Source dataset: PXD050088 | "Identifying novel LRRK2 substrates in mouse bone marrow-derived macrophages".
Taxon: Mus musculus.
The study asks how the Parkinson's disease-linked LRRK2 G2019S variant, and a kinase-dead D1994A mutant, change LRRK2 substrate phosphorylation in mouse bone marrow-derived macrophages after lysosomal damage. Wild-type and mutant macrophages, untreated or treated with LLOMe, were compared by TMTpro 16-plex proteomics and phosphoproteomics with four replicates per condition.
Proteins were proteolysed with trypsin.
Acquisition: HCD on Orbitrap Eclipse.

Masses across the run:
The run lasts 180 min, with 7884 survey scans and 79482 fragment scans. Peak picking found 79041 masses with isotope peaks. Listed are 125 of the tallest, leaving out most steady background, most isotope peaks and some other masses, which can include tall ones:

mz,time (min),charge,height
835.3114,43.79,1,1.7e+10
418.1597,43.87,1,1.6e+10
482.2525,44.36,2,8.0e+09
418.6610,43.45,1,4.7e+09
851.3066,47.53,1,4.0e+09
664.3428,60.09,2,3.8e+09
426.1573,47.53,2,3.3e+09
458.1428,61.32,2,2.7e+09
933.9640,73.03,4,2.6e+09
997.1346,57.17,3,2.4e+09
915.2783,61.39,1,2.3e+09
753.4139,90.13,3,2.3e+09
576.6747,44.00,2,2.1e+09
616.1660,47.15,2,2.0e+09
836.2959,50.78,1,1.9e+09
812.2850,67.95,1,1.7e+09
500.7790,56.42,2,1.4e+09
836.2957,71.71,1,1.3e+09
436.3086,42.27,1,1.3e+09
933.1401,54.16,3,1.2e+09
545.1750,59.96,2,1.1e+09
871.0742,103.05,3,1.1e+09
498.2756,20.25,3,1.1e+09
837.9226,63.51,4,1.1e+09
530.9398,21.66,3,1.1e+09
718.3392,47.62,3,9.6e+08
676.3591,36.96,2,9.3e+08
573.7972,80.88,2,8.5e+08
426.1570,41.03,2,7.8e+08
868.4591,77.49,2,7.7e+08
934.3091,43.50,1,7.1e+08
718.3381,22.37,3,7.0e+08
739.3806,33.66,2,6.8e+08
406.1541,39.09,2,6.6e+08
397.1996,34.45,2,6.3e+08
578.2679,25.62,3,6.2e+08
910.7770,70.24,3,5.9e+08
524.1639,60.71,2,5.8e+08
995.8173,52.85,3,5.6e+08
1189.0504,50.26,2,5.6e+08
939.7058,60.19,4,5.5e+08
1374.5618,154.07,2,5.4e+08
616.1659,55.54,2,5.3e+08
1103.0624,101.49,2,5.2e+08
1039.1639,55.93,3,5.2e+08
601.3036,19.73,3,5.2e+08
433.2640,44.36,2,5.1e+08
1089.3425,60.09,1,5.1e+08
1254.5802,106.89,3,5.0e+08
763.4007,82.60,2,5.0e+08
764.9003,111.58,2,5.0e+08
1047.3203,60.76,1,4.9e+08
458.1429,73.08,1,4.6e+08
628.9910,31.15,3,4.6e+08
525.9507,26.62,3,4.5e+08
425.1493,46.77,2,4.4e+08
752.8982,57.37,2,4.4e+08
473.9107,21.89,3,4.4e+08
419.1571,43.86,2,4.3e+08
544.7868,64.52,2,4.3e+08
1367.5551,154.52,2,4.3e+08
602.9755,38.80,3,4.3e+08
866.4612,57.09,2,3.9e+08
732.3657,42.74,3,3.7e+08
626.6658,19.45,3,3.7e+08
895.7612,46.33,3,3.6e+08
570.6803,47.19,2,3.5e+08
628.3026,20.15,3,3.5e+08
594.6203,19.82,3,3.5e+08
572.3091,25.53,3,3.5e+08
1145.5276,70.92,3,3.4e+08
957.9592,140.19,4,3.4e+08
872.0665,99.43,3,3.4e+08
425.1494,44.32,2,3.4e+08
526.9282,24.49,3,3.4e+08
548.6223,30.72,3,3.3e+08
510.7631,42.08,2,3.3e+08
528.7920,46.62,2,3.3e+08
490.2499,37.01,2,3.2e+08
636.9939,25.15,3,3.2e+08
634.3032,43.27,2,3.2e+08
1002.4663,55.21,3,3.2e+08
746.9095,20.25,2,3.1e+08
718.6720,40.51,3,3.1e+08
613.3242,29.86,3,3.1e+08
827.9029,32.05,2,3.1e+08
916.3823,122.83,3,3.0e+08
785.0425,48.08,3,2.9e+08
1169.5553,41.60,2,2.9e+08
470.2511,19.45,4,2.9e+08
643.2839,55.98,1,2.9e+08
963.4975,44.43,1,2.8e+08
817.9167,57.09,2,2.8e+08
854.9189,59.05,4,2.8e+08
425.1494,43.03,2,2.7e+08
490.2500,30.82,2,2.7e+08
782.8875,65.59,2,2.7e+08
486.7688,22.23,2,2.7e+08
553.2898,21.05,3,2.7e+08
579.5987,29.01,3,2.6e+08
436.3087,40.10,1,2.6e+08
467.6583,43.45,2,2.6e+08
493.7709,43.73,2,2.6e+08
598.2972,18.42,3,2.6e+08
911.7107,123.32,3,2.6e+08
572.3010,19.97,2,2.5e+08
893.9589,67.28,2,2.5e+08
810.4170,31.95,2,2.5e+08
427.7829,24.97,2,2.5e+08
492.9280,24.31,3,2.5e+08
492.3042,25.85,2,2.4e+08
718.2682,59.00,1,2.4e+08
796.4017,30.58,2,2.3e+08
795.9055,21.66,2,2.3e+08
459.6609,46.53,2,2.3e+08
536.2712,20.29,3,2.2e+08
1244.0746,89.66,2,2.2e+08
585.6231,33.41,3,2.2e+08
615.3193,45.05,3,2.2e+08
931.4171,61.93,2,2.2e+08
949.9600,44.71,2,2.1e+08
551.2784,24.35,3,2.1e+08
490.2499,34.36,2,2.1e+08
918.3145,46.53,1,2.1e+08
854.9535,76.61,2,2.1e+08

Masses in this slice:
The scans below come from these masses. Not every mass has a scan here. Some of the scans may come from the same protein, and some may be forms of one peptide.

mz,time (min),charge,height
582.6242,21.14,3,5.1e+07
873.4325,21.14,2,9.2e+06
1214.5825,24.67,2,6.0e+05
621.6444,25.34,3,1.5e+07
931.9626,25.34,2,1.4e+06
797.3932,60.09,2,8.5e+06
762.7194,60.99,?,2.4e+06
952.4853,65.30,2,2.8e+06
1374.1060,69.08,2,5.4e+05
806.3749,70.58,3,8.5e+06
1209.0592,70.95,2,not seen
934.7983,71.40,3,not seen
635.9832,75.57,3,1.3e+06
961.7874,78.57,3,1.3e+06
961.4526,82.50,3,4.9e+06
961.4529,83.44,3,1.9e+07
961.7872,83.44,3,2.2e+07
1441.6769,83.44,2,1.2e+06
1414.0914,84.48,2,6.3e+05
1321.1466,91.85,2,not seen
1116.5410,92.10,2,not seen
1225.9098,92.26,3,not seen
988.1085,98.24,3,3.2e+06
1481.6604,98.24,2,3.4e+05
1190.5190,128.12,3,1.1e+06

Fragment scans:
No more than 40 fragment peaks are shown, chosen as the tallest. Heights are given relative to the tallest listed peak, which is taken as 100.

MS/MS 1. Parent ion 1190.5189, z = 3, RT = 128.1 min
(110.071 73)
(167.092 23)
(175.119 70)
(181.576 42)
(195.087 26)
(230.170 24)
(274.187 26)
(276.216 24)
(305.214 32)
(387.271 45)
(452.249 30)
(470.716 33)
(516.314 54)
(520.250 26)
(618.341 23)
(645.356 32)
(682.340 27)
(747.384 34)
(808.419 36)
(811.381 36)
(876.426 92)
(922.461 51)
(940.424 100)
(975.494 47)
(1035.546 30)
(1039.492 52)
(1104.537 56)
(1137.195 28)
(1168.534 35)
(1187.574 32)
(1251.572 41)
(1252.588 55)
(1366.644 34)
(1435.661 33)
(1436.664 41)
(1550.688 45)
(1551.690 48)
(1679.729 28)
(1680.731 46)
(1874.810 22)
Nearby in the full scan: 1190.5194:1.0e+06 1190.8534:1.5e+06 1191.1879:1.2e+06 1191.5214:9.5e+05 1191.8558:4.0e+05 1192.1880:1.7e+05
Fragment ions: 110.071 immonium H, 167.092 internal-GH-CO, 175.119 y1, 195.087 internal-GH, 274.187 y2, 305.214 tag ion, 387.271 y3, 452.249 b1, 516.314 y4, 618.341 b3-CH4SO, 645.356 y5, 682.340 b3, 747.384 b4-CH4SO, 808.419 y6, 811.381 b4, 876.426 b5-CH4SO, 922.461 y7, 940.424 b5, 975.494 b6-CH4SO, 1035.546 y8, 1039.492 b6, 1104.537 b7-CH4SO, 1168.534 b7, 1251.572 b8-CH4SO, 1252.588 y10, 1366.644 y11, 1435.661 y12-H3PO4, 1436.664 y12-H3PO4 iso1, 1550.688 y13-H3PO4, 1551.690 y13-H3PO4 iso1, 1679.729 y14-H3PO4, 1680.731 y14-H3PO4 iso1
What it could be: {"[+304.2071]-M[+15.9949]TEEEVEM[+15.9949]LVAGHEDS[+79.9663]NGC[+57.0215]INYEELVR": "high"}
Protein: Isoform Smooth muscle of Myosin light polypeptide 6 (Myl6, Q60605-2) (or a close relative)

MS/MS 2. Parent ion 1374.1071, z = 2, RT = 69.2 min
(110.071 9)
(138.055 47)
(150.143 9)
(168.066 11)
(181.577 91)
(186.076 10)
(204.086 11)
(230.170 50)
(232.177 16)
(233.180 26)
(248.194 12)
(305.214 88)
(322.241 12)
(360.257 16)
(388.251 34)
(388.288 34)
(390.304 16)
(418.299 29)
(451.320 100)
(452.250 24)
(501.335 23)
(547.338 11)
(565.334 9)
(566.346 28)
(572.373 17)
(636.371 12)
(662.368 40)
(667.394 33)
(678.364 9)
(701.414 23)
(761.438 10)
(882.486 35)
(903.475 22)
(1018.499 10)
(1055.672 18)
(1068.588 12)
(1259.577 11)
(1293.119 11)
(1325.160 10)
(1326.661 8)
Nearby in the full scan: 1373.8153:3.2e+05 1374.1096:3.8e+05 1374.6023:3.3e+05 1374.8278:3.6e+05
Fragment ions: 305.214 tag ion, 451.320 y1, 452.250 b1, 501.335 b2-CH4SO, 565.334 b2, 566.346 y2, 572.373 b3-CH4SO, 636.371 b3, 667.394 y3, 701.414 b4-CH4SO, 882.486 y5, 1068.588 y7, 1326.661 y9
What it could be: {"[+304.2071]-M[+15.9949]LAES[+79.9663]DDSGDEESVSQTDK[+304.2071]": "fairly high", "[+304.2071]-M[+15.9949]LAESDDS[+79.9663]GDEESVSQTDK[+304.2071]": "very low"}
Protein: Oxysterol-binding protein 1 (Osbp, Q3B7Z2)

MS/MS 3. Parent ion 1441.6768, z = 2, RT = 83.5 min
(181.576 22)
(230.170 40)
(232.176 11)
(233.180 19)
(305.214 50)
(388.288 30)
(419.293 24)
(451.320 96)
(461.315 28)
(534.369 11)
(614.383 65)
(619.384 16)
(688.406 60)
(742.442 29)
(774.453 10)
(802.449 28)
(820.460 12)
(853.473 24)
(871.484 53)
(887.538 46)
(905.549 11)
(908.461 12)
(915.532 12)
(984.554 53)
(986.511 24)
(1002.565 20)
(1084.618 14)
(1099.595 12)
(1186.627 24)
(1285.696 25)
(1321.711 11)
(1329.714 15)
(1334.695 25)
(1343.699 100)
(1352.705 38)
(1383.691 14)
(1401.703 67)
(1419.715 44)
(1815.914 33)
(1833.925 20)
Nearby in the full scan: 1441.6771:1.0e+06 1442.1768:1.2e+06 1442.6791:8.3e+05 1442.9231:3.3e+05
Fragment ions: 305.214 tag ion, 451.320 y1, 461.315 b1, 534.369 a2, 614.383 y2, 619.384 b3, 688.406 b4-H2O, 742.442 y3, 802.449 b5-H2O, 820.460 b5, 853.473 y4-H2O, 871.484 y4, 915.532 b6-H2O, 986.511 y5, 1002.565 b7-H3PO4, 1099.595 y6, 1186.627 y7, 1285.696 y8, 1383.691 y9-NH3
What it could be: {"[+304.2071]-RTGSNIS[+79.9663]GASS[+79.9663]DVSLDEQYK[+304.2071]": "low", "[+304.2071]-RTGSNIS[+79.9663]GAS[+79.9663]SDVSLDEQYK[+304.2071]": "very low", "[+304.2071]-RTGSNISGAS[+79.9663]S[+79.9663]DVSLDEQYK[+304.2071]": "very low", "[+304.2071]-RTGS[+79.9663]NISGASS[+79.9663]DVSLDEQYK[+304.2071]": "very low"}
Protein: Oxysterol-binding protein 1 (Osbp, Q3B7Z2)

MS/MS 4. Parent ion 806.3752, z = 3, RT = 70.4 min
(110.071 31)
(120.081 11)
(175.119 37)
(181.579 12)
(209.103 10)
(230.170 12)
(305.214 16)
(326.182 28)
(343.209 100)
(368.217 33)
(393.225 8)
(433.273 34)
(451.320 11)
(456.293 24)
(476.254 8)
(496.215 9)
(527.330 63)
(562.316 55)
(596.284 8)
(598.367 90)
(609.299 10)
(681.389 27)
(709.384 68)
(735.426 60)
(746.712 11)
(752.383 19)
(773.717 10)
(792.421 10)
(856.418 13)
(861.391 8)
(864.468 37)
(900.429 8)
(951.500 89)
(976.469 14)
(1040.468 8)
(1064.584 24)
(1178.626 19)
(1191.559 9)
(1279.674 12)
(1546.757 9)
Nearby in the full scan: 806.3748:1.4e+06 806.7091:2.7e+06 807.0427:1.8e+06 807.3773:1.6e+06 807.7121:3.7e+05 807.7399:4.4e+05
Fragment ions: 110.071 immonium H, 120.081 immonium F, 175.119 y1, 209.103 internal-HA, 305.214 tag ion, 326.182 y3-NH3, 343.209 y3, 368.217 y7++, 393.225 internal-HAAI, 433.273 b1, 456.293 y4, 476.254 y9++, 527.330 y5, 562.316 b2, 598.367 y6, 681.389 a3, 709.384 b3, 735.426 y7, 773.717 precursor-H3PO4+++, 792.421 b4-CH4SO, 856.418 b4, 861.391 b12-H3PO4++, 864.468 y8, 951.500 y9, 1040.468 b6-H3PO4, 1064.584 y10, 1178.626 y11, 1279.674 y12
What it could be: {"[+304.2071]-QEFM[+15.9949]S[+79.9663]DTNLSEHAAIPAR": "fairly high"}
Protein: Dedicator of cytokinesis protein 2 (Dock2, Q8C3J5)

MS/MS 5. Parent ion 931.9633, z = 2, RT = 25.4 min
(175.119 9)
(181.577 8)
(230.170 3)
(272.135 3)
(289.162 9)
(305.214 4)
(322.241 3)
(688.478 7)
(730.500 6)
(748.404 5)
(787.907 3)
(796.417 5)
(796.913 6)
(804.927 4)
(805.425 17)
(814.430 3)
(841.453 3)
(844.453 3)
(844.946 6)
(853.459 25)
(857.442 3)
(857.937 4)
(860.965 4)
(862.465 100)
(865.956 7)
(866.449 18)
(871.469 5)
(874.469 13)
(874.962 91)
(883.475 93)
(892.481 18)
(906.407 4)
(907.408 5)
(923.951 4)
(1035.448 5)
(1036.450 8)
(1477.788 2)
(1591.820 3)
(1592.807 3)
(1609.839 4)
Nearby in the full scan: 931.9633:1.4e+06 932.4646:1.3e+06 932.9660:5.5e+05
Fragment ions: 175.119 y1, 272.135 y2-NH3, 289.162 y2, 305.214 tag ion, 730.500 b3, 906.407 y7-H3PO4, 1035.448 y8-H3PO4
What it could be: {"[+304.2071]-LRRES[+79.9663]QYQENR": "fairly high"}
Protein: DISP complex protein LRCH3 (Lrch3, Q8BVU0)

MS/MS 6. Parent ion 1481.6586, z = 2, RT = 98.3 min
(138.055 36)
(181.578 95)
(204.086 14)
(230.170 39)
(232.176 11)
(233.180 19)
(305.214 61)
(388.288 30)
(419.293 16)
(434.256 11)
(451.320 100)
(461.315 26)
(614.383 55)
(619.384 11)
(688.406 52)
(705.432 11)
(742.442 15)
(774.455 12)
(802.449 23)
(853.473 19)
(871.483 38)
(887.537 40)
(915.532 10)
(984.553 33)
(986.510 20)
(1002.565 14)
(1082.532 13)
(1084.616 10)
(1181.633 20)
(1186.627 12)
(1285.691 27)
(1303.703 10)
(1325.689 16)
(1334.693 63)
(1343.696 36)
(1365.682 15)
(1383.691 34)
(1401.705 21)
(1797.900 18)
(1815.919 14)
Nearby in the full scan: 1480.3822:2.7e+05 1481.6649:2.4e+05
Fragment ions: 305.214 tag ion, 451.320 y1, 461.315 b1, 614.383 y2, 619.384 b3, 688.406 b4-H3PO4, 742.442 y3, 802.449 b5-H3PO4, 853.473 y4-H2O, 871.483 y4, 915.532 b6-H3PO4, 986.510 y5, 1002.565 b7-H3PO4, 1082.532 b7-H2O, 1186.627 y7, 1285.691 y8, 1383.691 y9-NH3
What it could be: {"[+304.2071]-RTGS[+79.9663]NISGAS[+79.9663]S[+79.9663]DVSLDEQYK[+304.2071]": "low", "[+304.2071]-RTGS[+79.9663]NIS[+79.9663]GASS[+79.9663]DVSLDEQYK[+304.2071]": "very low", "[+304.2071]-RTGS[+79.9663]NIS[+79.9663]GAS[+79.9663]SDVSLDEQYK[+304.2071]": "very low", "[+304.2071]-RTGSNIS[+79.9663]GAS[+79.9663]S[+79.9663]DVSLDEQYK[+304.2071]": "very low"}
Protein: Oxysterol-binding protein 1 (Osbp, Q3B7Z2)

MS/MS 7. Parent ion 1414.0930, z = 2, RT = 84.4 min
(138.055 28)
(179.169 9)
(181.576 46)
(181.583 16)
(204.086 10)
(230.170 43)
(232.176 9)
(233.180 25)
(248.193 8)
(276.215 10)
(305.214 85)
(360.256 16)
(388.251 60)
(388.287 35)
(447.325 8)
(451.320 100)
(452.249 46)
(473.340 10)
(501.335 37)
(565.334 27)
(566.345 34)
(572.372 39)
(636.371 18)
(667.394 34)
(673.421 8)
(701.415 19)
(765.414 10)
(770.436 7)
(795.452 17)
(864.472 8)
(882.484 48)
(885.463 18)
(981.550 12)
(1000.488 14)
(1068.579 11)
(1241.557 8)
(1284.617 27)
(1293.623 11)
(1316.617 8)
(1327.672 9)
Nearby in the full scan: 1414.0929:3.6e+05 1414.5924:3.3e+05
Compared with scan 2, the neutral mass is about 79.97 Da heavier. Recurring here: that scan's b1, b2, b3, y1, y2, y3, y5 and y7.
Fragment ions: 305.214 tag ion, 451.320 y1, 452.249 b1, 501.335 b2-CH4SO, 565.334 b2, 566.345 y2, 572.372 b3-CH4SO, 636.371 b3, 667.394 y3, 701.415 b4-CH4SO, 765.414 b4, 795.452 y4, 864.472 y5-H2O, 882.484 y5, 981.550 y6, 1068.579 y7
What it could be: {"[+304.2071]-M[+15.9949]LAES[+79.9663]DDS[+79.9663]GDEESVSQTDK[+304.2071]": "medium", "[+304.2071]-M[+15.9949]LAES[+79.9663]DDSGDEES[+79.9663]VSQTDK[+304.2071]": "very low"}
Protein: Oxysterol-binding protein 1 (Osbp, Q3B7Z2)

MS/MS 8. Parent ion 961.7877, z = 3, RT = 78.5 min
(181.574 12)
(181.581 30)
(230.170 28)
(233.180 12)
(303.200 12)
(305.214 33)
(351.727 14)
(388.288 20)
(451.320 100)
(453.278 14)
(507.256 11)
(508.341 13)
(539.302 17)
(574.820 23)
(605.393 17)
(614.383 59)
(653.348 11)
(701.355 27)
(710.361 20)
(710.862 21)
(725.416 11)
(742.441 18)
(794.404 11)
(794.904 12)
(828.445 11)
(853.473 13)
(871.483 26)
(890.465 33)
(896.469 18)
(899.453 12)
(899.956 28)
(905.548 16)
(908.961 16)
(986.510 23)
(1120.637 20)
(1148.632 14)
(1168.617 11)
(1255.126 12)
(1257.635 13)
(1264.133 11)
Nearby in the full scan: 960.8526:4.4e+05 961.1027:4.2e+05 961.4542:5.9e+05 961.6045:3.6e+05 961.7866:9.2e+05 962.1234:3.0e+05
Fragment ions: 305.214 tag ion, 451.320 y1, 539.302 b8++, 574.820 b9++, 614.383 y2, 710.361 b12-H3PO4++, 710.862 b12-H3PO4++ iso1, 725.416 y3-NH3, 742.441 y3, 853.473 y4-H2O, 871.483 y4, 986.510 y5, 1120.637 a9, 1148.632 b9, 1168.617 y7-H3PO4
What it could be: {"[+304.2071]-RTGSNISGASS[+79.9663]DVS[+79.9663]LDEQYK[+304.2071] isolated at M+1": "low", "[+304.2071]-RTGSNISGAS[+79.9663]SDVS[+79.9663]LDEQYK[+304.2071] isolated at M+1": "very low"}
Protein: Oxysterol-binding protein 1 (Osbp, Q3B7Z2)

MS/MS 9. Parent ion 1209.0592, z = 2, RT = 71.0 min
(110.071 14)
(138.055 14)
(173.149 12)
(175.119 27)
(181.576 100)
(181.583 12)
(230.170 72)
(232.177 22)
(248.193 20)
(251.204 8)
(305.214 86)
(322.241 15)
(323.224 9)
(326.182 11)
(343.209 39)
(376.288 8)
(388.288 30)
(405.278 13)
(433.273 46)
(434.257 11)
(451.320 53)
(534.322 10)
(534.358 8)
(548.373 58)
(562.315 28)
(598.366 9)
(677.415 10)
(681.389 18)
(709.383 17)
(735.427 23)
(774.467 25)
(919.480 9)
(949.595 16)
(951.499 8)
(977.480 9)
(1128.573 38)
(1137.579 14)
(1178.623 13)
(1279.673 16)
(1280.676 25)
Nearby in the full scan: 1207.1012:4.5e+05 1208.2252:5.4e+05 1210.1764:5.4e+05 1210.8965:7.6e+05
Same neutral mass as scan 4, in a different charge state. Recurring here: that scan's b3, y1, y3, y6, y7, y9, y11 and y12.
Fragment ions: 110.071 immonium H, 175.119 y1, 305.214 tag ion, 326.182 y3-NH3, 343.209 y3, 405.278 a1, 433.273 b1, 534.322 a2, 562.315 b2, 598.366 y6, 681.389 a3, 709.383 b3, 735.427 y7, 951.499 y9, 1178.623 y11, 1279.673 y12
What it could be: {"[+304.2071]-QEFM[+15.9949]S[+79.9663]DTNLSEHAAIPAR": "high"}
Protein: Dedicator of cytokinesis protein 2 (Dock2, Q8C3J5)

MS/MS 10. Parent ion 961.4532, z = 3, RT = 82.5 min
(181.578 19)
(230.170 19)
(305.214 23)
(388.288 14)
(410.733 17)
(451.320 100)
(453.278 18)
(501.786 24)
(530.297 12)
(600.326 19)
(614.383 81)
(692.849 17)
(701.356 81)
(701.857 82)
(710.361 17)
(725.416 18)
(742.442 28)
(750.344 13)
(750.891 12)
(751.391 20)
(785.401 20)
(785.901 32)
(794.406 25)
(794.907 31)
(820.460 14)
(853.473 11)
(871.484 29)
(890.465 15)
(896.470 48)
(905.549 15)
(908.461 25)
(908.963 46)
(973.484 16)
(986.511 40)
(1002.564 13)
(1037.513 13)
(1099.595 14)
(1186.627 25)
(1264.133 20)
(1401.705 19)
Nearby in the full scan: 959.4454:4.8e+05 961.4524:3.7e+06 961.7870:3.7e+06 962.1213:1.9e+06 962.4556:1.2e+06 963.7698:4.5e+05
Fragment ions: 305.214 tag ion, 410.733 b5++, 451.320 y1, 501.786 b7-H3PO4++, 530.297 b8-H3PO4++, 614.383 y2, 725.416 y3-NH3, 742.442 y3, 750.344 b12-H3PO4++, 820.460 b5, 853.473 y4-H2O, 871.484 y4, 986.511 y5, 1002.564 b7-H3PO4, 1099.595 y6, 1186.627 y7
What it could be: {"[+304.2071]-RTGSNIS[+79.9663]GASS[+79.9663]DVSLDEQYK[+304.2071]": "low", "[+304.2071]-RTGSNIS[+79.9663]GAS[+79.9663]SDVSLDEQYK[+304.2071]": "low"}
Protein: Oxysterol-binding protein 1 (Osbp, Q3B7Z2)

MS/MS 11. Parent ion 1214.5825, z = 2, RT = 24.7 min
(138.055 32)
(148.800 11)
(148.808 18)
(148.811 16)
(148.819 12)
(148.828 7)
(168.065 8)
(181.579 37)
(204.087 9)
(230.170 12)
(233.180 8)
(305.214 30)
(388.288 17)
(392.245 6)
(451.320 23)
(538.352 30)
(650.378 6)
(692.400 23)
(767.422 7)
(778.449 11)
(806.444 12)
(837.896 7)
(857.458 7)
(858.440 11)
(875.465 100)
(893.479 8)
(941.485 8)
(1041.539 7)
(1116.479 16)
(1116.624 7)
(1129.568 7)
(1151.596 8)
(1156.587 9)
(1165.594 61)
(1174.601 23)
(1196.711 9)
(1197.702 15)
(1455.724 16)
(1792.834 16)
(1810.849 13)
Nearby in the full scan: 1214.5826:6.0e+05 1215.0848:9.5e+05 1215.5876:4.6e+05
Fragment ions: 305.214 tag ion, 392.245 b1, 451.320 y1, 538.352 y2, 692.400 b4, 767.422 y4, 778.449 a5, 806.444 b5, 875.465 b6-H3PO4, 941.485 y6, 1129.568 y8, 1165.594 precursor-H3PO4++, 1455.724 y12, 1792.834 b16-H3PO4
What it could be: {"[+304.2071]-SSGRNS[+79.9663]PSAASTSSNDSK[+304.2071]": "fairly high", "[+304.2071]-SSGRNSPS[+79.9663]AASTSSNDSK[+304.2071]": "very low"}
Protein: Arginine-glutamic acid dipeptide repeats protein (Rere, Q80TZ9)

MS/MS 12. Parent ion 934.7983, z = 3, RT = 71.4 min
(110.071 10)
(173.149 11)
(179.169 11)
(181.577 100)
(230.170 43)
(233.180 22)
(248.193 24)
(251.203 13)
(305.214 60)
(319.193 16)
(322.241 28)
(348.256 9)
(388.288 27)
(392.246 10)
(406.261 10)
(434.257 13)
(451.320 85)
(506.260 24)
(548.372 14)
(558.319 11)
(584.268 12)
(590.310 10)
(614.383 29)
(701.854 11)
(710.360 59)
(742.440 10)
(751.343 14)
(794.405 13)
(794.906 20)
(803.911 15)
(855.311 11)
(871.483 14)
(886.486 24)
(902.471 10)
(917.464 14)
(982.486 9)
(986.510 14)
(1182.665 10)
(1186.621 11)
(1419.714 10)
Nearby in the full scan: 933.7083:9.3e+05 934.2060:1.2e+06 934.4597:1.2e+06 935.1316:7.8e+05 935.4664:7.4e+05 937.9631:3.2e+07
Fragment ions: 305.214 tag ion, 451.320 y1, 614.383 y2, 710.360 b12-H3PO4++, 742.440 y3, 871.483 y4, 917.464 b16-H3PO4++, 986.510 y5, 1186.621 y7, 1419.714 b12-H3PO4
What it could be: {"[+304.2071]-RTGSNISGASS[+79.9663]DVSLDEQYK[+304.2071]": "very low", "[+304.2071]-RTGSNIS[+79.9663]GASSDVSLDEQYK[+304.2071]": "very low", "[+304.2071]-RTGSNISGAS[+79.9663]SDVSLDEQYK[+304.2071]": "very low", "[+304.2071]-RTGS[+79.9663]NISGASSDVSLDEQYK[+304.2071]": "very low"}
Protein: Oxysterol-binding protein 1 (Osbp, Q3B7Z2)

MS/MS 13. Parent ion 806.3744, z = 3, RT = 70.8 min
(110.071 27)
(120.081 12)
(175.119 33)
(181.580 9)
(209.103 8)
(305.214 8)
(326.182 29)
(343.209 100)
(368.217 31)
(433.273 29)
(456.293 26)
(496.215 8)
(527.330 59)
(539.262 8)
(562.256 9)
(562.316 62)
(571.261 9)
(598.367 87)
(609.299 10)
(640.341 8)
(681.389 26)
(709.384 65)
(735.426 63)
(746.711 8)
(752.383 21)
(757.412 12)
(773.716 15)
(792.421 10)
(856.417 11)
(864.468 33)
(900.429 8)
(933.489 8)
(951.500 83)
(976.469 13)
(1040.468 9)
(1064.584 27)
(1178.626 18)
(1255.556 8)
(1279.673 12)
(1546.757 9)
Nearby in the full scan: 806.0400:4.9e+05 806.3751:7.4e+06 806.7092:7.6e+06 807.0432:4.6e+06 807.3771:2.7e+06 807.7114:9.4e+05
Same precursor as scan 4 and at about the same time. Shared peaks include that scan's y6, y7, y7++, y8, y9, y10, y11 and y12.
Fragment ions: 110.071 immonium H, 120.081 immonium F, 175.119 y1, 209.103 internal-HA, 305.214 tag ion, 326.182 y3-NH3, 343.209 y3, 368.217 y7++, 433.273 b1, 456.293 y4, 527.330 y5, 562.316 b2, 598.367 y6, 640.341 y12++, 681.389 a3, 709.384 b3, 735.426 y7, 773.716 precursor-H3PO4+++, 792.421 b4-CH4SO, 856.417 b4, 864.468 y8, 933.489 y9-H2O, 951.500 y9, 1040.468 b6-H3PO4, 1064.584 y10, 1178.626 y11, 1255.556 b8-H3PO4, 1279.673 y12
What it could be: {"[+304.2071]-QEFM[+15.9949]S[+79.9663]DTNLSEHAAIPAR": "high"}
Protein: Dedicator of cytokinesis protein 2 (Dock2, Q8C3J5)

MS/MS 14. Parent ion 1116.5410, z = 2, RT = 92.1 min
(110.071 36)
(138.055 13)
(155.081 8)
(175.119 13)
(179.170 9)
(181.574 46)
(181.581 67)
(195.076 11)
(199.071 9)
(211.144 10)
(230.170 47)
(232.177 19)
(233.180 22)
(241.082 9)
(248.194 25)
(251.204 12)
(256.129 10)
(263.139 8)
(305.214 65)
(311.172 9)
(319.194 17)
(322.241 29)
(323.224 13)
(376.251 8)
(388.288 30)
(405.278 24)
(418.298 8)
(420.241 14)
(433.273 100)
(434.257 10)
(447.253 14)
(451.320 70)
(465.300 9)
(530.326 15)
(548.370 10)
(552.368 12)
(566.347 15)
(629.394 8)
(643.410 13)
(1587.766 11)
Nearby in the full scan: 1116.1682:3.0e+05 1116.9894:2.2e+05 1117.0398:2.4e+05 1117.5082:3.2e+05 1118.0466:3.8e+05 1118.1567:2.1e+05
Fragment ions: nothing assigned
What it could be: none found

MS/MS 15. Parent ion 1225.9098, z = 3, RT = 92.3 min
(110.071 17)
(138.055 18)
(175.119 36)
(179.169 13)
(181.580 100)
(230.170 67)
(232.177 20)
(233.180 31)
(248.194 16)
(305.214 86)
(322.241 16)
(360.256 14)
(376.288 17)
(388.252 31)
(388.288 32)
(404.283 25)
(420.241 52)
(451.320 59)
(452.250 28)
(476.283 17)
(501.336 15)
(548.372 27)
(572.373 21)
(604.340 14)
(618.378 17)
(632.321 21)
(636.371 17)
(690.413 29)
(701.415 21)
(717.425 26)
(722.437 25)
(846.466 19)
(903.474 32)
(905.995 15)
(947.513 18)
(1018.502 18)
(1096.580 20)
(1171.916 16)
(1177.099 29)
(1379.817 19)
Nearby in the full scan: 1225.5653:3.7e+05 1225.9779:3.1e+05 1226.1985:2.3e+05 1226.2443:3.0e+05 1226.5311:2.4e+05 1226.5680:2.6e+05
Compared with scan 2, the neutral mass is about 928.51 Da heavier. The peaks in common include that scan's b1 and b3. Moved by the same mass: scan 2's y1 to 1379.817 (y9 here).
Fragment ions: 175.119 y1, 305.214 tag ion, 452.250 b1, 476.283 y4, 501.336 b2-CH4SO, 572.373 b3-CH4SO, 604.340 y5, 636.371 b3, 690.413 y9++, 701.415 b4-CH4SO, 717.425 y6, 846.466 y7, 905.995 y13++, 947.513 y8, 1379.817 y9
What it could be: {"[+304.2071]-M[+15.9949]LAES[+79.9663]DDSGDEESVSQTDK[+304.2071]TELQSTLR": "medium", "[+304.2071]-M[+15.9949]LAESDDS[+79.9663]GDEESVSQTDK[+304.2071]TELQSTLR": "very low"}
Protein: Oxysterol-binding protein 1 (Osbp, Q3B7Z2)

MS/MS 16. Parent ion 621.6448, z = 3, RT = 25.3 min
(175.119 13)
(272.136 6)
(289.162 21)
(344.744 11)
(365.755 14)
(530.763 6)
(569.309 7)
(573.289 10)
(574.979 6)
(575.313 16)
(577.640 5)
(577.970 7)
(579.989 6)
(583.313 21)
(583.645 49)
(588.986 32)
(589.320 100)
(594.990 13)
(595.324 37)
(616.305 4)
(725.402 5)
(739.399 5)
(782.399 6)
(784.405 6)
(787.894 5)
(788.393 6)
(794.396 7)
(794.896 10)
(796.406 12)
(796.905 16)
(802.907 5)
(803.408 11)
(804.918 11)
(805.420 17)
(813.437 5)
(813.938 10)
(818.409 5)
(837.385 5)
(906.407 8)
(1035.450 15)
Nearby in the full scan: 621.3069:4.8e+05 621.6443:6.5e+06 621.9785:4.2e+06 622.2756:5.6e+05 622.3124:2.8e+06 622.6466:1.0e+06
Fragment ions: 175.119 y1, 272.136 y2-NH3, 289.162 y2, 365.755 b3++, 588.986 precursor-H3PO4+++, 787.894 b9++, 788.393 b9++ iso1, 837.385 y6, 906.407 y7-H3PO4, 1035.450 y8-H3PO4
What it could be: {"[+304.2071]-LRRES[+79.9663]QYQENR": "high"}
Protein: DISP complex protein LRCH3 (Lrch3, Q8BVU0)

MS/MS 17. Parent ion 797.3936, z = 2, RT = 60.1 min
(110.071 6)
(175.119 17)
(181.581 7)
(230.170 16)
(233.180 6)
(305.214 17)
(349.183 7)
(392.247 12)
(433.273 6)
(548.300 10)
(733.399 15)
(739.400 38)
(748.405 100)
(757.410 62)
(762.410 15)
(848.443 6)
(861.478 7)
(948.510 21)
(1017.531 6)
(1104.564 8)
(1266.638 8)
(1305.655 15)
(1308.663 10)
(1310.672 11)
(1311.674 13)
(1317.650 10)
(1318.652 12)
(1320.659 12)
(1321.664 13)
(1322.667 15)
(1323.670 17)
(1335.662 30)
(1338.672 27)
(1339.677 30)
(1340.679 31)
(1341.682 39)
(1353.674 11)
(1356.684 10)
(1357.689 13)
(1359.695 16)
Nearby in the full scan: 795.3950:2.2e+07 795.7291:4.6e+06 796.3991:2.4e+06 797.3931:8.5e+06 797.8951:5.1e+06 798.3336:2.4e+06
Fragment ions: 175.119 y1, 305.214 tag ion, 349.183 y3, 392.247 b1, 548.300 b3-H3PO4, 748.405 precursor-H3PO4++, 762.410 y8, 848.443 b7-H3PO4, 861.478 y9, 948.510 y10, 1017.531 y11-H3PO4, 1104.564 y12-H3PO4
What it could be: {"[+304.2071]-SSS[+79.9663]SVGGLSVSSR": "fairly high", "[+304.2071]-SS[+79.9663]SSVGGLSVSSR": "very low"}
Protein: Dedicator of cytokinesis protein 2 (Dock2, Q8C3J5)

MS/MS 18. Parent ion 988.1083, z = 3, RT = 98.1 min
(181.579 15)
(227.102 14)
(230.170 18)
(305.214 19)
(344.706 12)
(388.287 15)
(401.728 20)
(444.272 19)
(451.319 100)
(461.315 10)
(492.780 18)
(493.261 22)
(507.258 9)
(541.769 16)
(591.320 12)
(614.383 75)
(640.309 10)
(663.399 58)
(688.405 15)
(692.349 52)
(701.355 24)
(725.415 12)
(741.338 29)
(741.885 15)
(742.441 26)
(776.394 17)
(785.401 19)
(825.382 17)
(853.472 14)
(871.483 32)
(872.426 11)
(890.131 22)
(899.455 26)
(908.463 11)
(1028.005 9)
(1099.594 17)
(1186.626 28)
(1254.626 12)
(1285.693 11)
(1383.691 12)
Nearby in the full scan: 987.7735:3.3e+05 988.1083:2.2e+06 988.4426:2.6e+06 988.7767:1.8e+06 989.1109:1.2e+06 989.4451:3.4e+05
Fragment ions: 305.214 tag ion, 344.706 b4-H3PO4++, 401.728 b5-H3PO4++, 451.319 y1, 461.315 b1, 507.258 b6++, 541.769 b7-H3PO4++, 614.383 y2, 688.405 b4-H3PO4, 692.349 y9-NH3++, 725.415 y3-NH3, 742.441 y3, 853.472 y4-H2O, 871.483 y4, 1099.594 y6, 1186.626 y7, 1285.693 y8, 1383.691 y9-NH3
What it could be: {"[+304.2071]-RTGS[+79.9663]NIS[+79.9663]GASS[+79.9663]DVSLDEQYK[+304.2071]": "low", "[+304.2071]-RTGS[+79.9663]NIS[+79.9663]GAS[+79.9663]SDVSLDEQYK[+304.2071]": "very low", "[+304.2071]-RT[+79.9663]GSNIS[+79.9663]GASS[+79.9663]DVSLDEQYK[+304.2071]": "very low", "[+304.2071]-RT[+79.9663]GSNIS[+79.9663]GAS[+79.9663]SDVSLDEQYK[+304.2071]": "very low"}
Protein: Oxysterol-binding protein 1 (Osbp, Q3B7Z2)

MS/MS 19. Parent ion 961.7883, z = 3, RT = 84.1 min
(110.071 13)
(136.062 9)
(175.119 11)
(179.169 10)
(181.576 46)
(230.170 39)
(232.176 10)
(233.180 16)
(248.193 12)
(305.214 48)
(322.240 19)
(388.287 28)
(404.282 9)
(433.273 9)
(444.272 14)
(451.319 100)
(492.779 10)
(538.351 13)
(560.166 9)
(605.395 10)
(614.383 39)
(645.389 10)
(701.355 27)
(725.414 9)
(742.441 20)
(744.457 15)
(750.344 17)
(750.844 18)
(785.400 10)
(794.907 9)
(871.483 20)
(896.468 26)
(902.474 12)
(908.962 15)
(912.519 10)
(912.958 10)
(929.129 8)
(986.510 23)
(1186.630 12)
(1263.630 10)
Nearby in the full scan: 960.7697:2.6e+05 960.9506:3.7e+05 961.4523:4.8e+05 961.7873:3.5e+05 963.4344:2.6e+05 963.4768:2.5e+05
Fragment ions: 305.214 tag ion, 451.319 y1, 614.383 y2, 725.414 y3-NH3, 742.441 y3, 750.344 b12-H3PO4++, 750.844 b12-H3PO4++ iso1, 871.483 y4, 986.510 y5, 1186.630 y7
What it could be: {"[+304.2071]-RTGSNIS[+79.9663]GASS[+79.9663]DVSLDEQYK[+304.2071] isolated at M+1": "very low", "[+304.2071]-RTGSNISGAS[+79.9663]S[+79.9663]DVSLDEQYK[+304.2071] isolated at M+1": "very low", "[+304.2071]-RTGSNIS[+79.9663]GAS[+79.9663]SDVSLDEQYK[+304.2071] isolated at M+1": "very low", "[+304.2071]-RTGS[+79.9663]NISGASS[+79.9663]DVSLDEQYK[+304.2071] isolated at M+1": "very low"}
Protein: Oxysterol-binding protein 1 (Osbp, Q3B7Z2), if the peptide is right

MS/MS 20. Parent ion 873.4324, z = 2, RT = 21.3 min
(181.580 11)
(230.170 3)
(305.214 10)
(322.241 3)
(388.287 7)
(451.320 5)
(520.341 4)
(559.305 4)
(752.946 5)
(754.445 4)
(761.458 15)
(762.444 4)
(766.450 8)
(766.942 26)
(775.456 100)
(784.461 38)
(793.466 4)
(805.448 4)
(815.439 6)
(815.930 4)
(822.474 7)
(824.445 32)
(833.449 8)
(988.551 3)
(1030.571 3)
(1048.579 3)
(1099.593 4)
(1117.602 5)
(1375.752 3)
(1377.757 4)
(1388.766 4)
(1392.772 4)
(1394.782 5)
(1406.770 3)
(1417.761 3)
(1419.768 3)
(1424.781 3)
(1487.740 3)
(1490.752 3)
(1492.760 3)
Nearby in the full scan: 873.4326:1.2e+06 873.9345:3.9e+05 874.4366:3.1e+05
Fragment ions: 305.214 tag ion, 451.320 y1, 520.341 y2-H3PO4, 805.448 b4, 824.445 precursor-H3PO4++, 1030.571 b6-H3PO4
What it could be: {"[+304.2071]-TENRS[+79.9663]RS[+79.9663]K[+304.2071]": "fairly high", "[+304.2071]-T[+79.9663]ENRSRS[+79.9663]K[+304.2071]": "very low"}
Protein: Probable ATP-dependent RNA helicase DDX46 (Ddx46, Q569Z5)

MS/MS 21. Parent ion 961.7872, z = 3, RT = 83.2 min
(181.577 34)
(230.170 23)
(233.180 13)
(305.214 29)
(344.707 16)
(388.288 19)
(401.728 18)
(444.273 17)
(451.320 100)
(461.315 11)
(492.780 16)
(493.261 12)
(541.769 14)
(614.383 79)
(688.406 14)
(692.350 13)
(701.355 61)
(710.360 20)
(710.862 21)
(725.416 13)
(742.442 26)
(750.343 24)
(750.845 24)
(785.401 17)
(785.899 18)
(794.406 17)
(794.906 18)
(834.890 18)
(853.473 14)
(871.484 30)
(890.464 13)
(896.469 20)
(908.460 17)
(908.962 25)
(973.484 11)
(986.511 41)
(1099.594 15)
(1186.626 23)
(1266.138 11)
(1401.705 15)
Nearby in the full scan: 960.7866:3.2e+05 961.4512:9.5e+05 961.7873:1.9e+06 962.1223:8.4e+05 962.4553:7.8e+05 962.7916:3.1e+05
Fragment ions: 305.214 tag ion, 344.707 b4-H3PO4++, 401.728 b5-H3PO4++, 451.320 y1, 461.315 b1, 541.769 b7-H3PO4++, 614.383 y2, 688.406 b4-H3PO4, 692.350 y9-NH3++, 725.416 y3-NH3, 742.442 y3, 750.343 b12-H3PO4++, 750.845 b12-H3PO4++ iso1, 853.473 y4-H2O, 871.484 y4, 986.511 y5, 1099.594 y6, 1186.626 y7
What it could be: {"[+304.2071]-RTGS[+79.9663]NIS[+79.9663]GASSDVSLDEQYK[+304.2071] isolated at M+1": "medium", "[+304.2071]-RT[+79.9663]GSNIS[+79.9663]GASSDVSLDEQYK[+304.2071] isolated at M+1": "very low", "[+304.2071]-RTGS[+79.9663]NISGASS[+79.9663]DVSLDEQYK[+304.2071] isolated at M+1": "very low"}
Protein: Oxysterol-binding protein 1 (Osbp, Q3B7Z2)

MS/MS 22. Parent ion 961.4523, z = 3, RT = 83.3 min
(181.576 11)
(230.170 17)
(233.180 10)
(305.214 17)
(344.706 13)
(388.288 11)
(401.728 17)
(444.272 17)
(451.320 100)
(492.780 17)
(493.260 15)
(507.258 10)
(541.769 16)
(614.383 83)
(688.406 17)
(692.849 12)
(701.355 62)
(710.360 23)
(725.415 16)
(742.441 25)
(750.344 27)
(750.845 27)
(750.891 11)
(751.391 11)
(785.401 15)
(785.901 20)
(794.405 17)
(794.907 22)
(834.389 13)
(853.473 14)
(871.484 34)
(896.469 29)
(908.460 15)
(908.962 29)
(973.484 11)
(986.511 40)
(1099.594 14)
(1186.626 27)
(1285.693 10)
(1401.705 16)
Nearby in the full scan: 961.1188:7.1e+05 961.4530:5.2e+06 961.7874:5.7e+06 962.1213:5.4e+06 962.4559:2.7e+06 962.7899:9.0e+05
Fragment ions: 305.214 tag ion, 344.706 b4-H3PO4++, 401.728 b5-H3PO4++, 451.320 y1, 507.258 b6++, 541.769 b7-H3PO4++, 614.383 y2, 688.406 b4-H3PO4, 725.415 y3-NH3, 742.441 y3, 750.344 b12-H3PO4++, 750.845 b12-H3PO4++ iso1, 853.473 y4-H2O, 871.484 y4, 986.511 y5, 1099.594 y6, 1186.626 y7, 1285.693 y8
What it could be: {"[+304.2071]-RTGS[+79.9663]NIS[+79.9663]GASSDVSLDEQYK[+304.2071]": "medium", "[+304.2071]-RT[+79.9663]GSNIS[+79.9663]GASSDVSLDEQYK[+304.2071]": "very low", "[+304.2071]-RTGS[+79.9663]NISGASS[+79.9663]DVSLDEQYK[+304.2071]": "very low", "[+304.2071]-RTGS[+79.9663]NISGAS[+79.9663]SDVSLDEQYK[+304.2071]": "very low"}
Protein: Oxysterol-binding protein 1 (Osbp, Q3B7Z2)

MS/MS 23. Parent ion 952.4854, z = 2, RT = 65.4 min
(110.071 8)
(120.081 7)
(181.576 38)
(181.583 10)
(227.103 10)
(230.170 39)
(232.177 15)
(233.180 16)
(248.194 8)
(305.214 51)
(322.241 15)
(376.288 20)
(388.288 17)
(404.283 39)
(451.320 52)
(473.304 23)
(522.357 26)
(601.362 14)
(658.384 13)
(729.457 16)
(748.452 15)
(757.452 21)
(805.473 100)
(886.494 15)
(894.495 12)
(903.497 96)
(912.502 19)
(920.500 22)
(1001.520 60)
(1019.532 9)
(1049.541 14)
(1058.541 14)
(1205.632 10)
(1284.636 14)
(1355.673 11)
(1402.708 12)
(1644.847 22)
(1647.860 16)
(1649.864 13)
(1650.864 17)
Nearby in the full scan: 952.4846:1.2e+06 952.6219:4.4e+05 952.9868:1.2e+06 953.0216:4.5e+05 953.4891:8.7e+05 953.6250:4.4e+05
Fragment ions: 227.103 internal-PE, 305.214 tag ion, 376.288 a1, 404.283 b1, 451.320 y1, 473.304 b2-H3PO4, 522.357 y2, 601.362 b3-H3PO4, 658.384 b4-H3PO4, 748.452 y4, 757.452 b5-H3PO4, 805.473 y5, 886.494 b6-H3PO4, 903.497 precursor-H3PO4++, 920.500 y6, 1001.520 b7-H3PO4, 1049.541 y7, 1058.541 b8-H3PO4, 1205.632 y9, 1284.636 b10-H3PO4, 1355.673 b11-H3PO4, 1402.708 y11-H3PO4
What it could be: {"[+304.2071]-VS[+79.9663]QGVEDGPEAK[+304.2071]": "high"}
Protein: SUMO-activating enzyme subunit 1 (Sae1, Q9R1T2)

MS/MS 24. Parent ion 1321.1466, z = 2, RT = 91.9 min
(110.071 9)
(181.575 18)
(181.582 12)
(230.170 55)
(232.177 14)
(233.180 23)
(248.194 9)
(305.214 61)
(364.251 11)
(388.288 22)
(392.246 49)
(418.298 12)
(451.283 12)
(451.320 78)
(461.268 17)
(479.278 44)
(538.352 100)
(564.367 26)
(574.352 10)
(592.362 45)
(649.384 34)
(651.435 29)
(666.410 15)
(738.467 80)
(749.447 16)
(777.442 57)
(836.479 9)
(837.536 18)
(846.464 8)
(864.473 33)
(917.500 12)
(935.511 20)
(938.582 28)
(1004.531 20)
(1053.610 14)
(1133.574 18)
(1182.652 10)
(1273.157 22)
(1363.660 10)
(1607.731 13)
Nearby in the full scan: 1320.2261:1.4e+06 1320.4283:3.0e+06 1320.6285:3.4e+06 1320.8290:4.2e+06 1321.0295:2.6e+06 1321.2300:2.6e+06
Fragment ions: nothing assigned
What it could be: no reliable match

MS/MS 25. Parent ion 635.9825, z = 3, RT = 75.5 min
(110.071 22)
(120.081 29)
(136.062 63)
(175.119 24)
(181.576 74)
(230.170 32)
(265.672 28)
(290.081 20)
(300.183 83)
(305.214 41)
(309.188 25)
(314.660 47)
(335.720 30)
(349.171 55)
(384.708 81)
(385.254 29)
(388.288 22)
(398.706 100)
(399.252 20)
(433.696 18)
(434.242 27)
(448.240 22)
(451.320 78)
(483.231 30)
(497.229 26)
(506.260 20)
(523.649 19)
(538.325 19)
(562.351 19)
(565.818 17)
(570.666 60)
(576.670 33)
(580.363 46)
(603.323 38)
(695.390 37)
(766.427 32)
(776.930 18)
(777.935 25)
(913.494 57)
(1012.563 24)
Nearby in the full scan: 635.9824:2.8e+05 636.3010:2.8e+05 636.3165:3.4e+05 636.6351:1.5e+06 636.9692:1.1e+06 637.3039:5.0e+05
Fragment ions: 120.081 immonium F, 265.672 b2-H3PO4++, 305.214 tag ion, 314.660 b2++, 349.171 b3-H3PO4++, 398.706 b4-H3PO4++, 448.240 b5-H3PO4++, 451.320 y1, 497.229 b5++, 562.351 y2-H2O, 580.363 y2, 603.323 precursor-H3PO4+++, 695.390 y3, 766.427 y4, 913.494 y5, 1012.563 y6
What it could be: {"[+304.2071]-RS[+79.9663]S[+79.9663]VVFADEK[+304.2071]": "high"}
Protein: Dedicator of cytokinesis protein 2 (Dock2, Q8C3J5)

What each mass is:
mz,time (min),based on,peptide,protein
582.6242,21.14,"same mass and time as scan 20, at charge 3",[+304.2071]-TENRS[+79.9663]RS[+79.9663]K[+304.2071] (site uncertain),Ddx46
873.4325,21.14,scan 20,[+304.2071]-TENRS[+79.9663]RS[+79.9663]K[+304.2071] (site uncertain),Ddx46
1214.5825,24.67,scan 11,[+304.2071]-SSGRNS[+79.9663]PSAASTSSNDSK[+304.2071] (site uncertain),Rere
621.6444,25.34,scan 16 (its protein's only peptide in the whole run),[+304.2071]-LRRES[+79.9663]QYQENR,Lrch3 (rests on one peptide)
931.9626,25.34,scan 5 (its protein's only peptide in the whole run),[+304.2071]-LRRES[+79.9663]QYQENR,Lrch3 (rests on one peptide)
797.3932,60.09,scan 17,[+304.2071]-SSS[+79.9663]SVGGLSVSSR (site uncertain),Dock2
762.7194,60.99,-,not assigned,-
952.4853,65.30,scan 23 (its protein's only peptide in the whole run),[+304.2071]-VS[+79.9663]QGVEDGPEAK[+304.2071],Sae1 (rests on one peptide)
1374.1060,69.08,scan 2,[+304.2071]-M[+15.9949]LAES[+79.9663]DDSGDEESVSQTDK[+304.2071] (site uncertain),Osbp
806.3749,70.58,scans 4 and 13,[+304.2071]-QEFM[+15.9949]S[+79.9663]DTNLSEHAAIPAR,Dock2
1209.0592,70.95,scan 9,[+304.2071]-QEFM[+15.9949]S[+79.9663]DTNLSEHAAIPAR,Dock2
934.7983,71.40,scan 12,[+304.2071]-RTGSNISGASS[+79.9663]DVSLDEQYK[+304.2071] (site uncertain),Osbp
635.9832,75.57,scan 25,[+304.2071]-RS[+79.9663]S[+79.9663]VVFADEK[+304.2071],Dock2
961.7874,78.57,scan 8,[+304.2071]-RTGSNISGASS[+79.9663]DVS[+79.9663]LDEQYK[+304.2071] isolated at M+1 (site uncertain),Osbp
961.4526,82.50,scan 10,[+304.2071]-RTGSNIS[+79.9663]GASS[+79.9663]DVSLDEQYK[+304.2071] (site uncertain),Osbp
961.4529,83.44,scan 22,[+304.2071]-RTGS[+79.9663]NIS[+79.9663]GASSDVSLDEQYK[+304.2071] (site uncertain),Osbp
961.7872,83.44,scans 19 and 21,[+304.2071]-RTGS[+79.9663]NIS[+79.9663]GASSDVSLDEQYK[+304.2071] isolated at M+1 (site uncertain),Osbp
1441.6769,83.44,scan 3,[+304.2071]-RTGSNIS[+79.9663]GASS[+79.9663]DVSLDEQYK[+304.2071] (site uncertain),Osbp
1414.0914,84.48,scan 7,[+304.2071]-M[+15.9949]LAES[+79.9663]DDS[+79.9663]GDEESVSQTDK[+304.2071] (site uncertain),Osbp
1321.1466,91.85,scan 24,not assigned,-
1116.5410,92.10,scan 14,not assigned,-
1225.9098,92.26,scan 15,[+304.2071]-M[+15.9949]LAES[+79.9663]DDSGDEESVSQTDK[+304.2071]TELQSTLR (site uncertain),Osbp
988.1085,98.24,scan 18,[+304.2071]-RTGS[+79.9663]NIS[+79.9663]GASS[+79.9663]DVSLDEQYK[+304.2071] (site uncertain),Osbp
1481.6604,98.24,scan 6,[+304.2071]-RTGS[+79.9663]NISGAS[+79.9663]S[+79.9663]DVSLDEQYK[+304.2071] (site uncertain),Osbp
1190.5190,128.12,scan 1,[+304.2071]-M[+15.9949]TEEEVEM[+15.9949]LVAGHEDS[+79.9663]NGC[+57.0215]INYEELVR,Myl6 (or a close relative)

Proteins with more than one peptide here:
- Scans 2, 3, 6, 7, 8, 10, 12, 15, 18, 21 and 22: 3 peptides of Oxysterol-binding protein 1 (Osbp, Q3B7Z2). These scans cover residues 184-210 and 374-393 of its 805 residues. Scan 19 may belong here too.
- Scans 4, 9, 13, 17 and 25: 3 peptides of Dedicator of cytokinesis protein 2 (Dock2, Q8C3J5). These scans cover residues 585-597, 1702-1711 and 1725-1742 of its 1828 residues.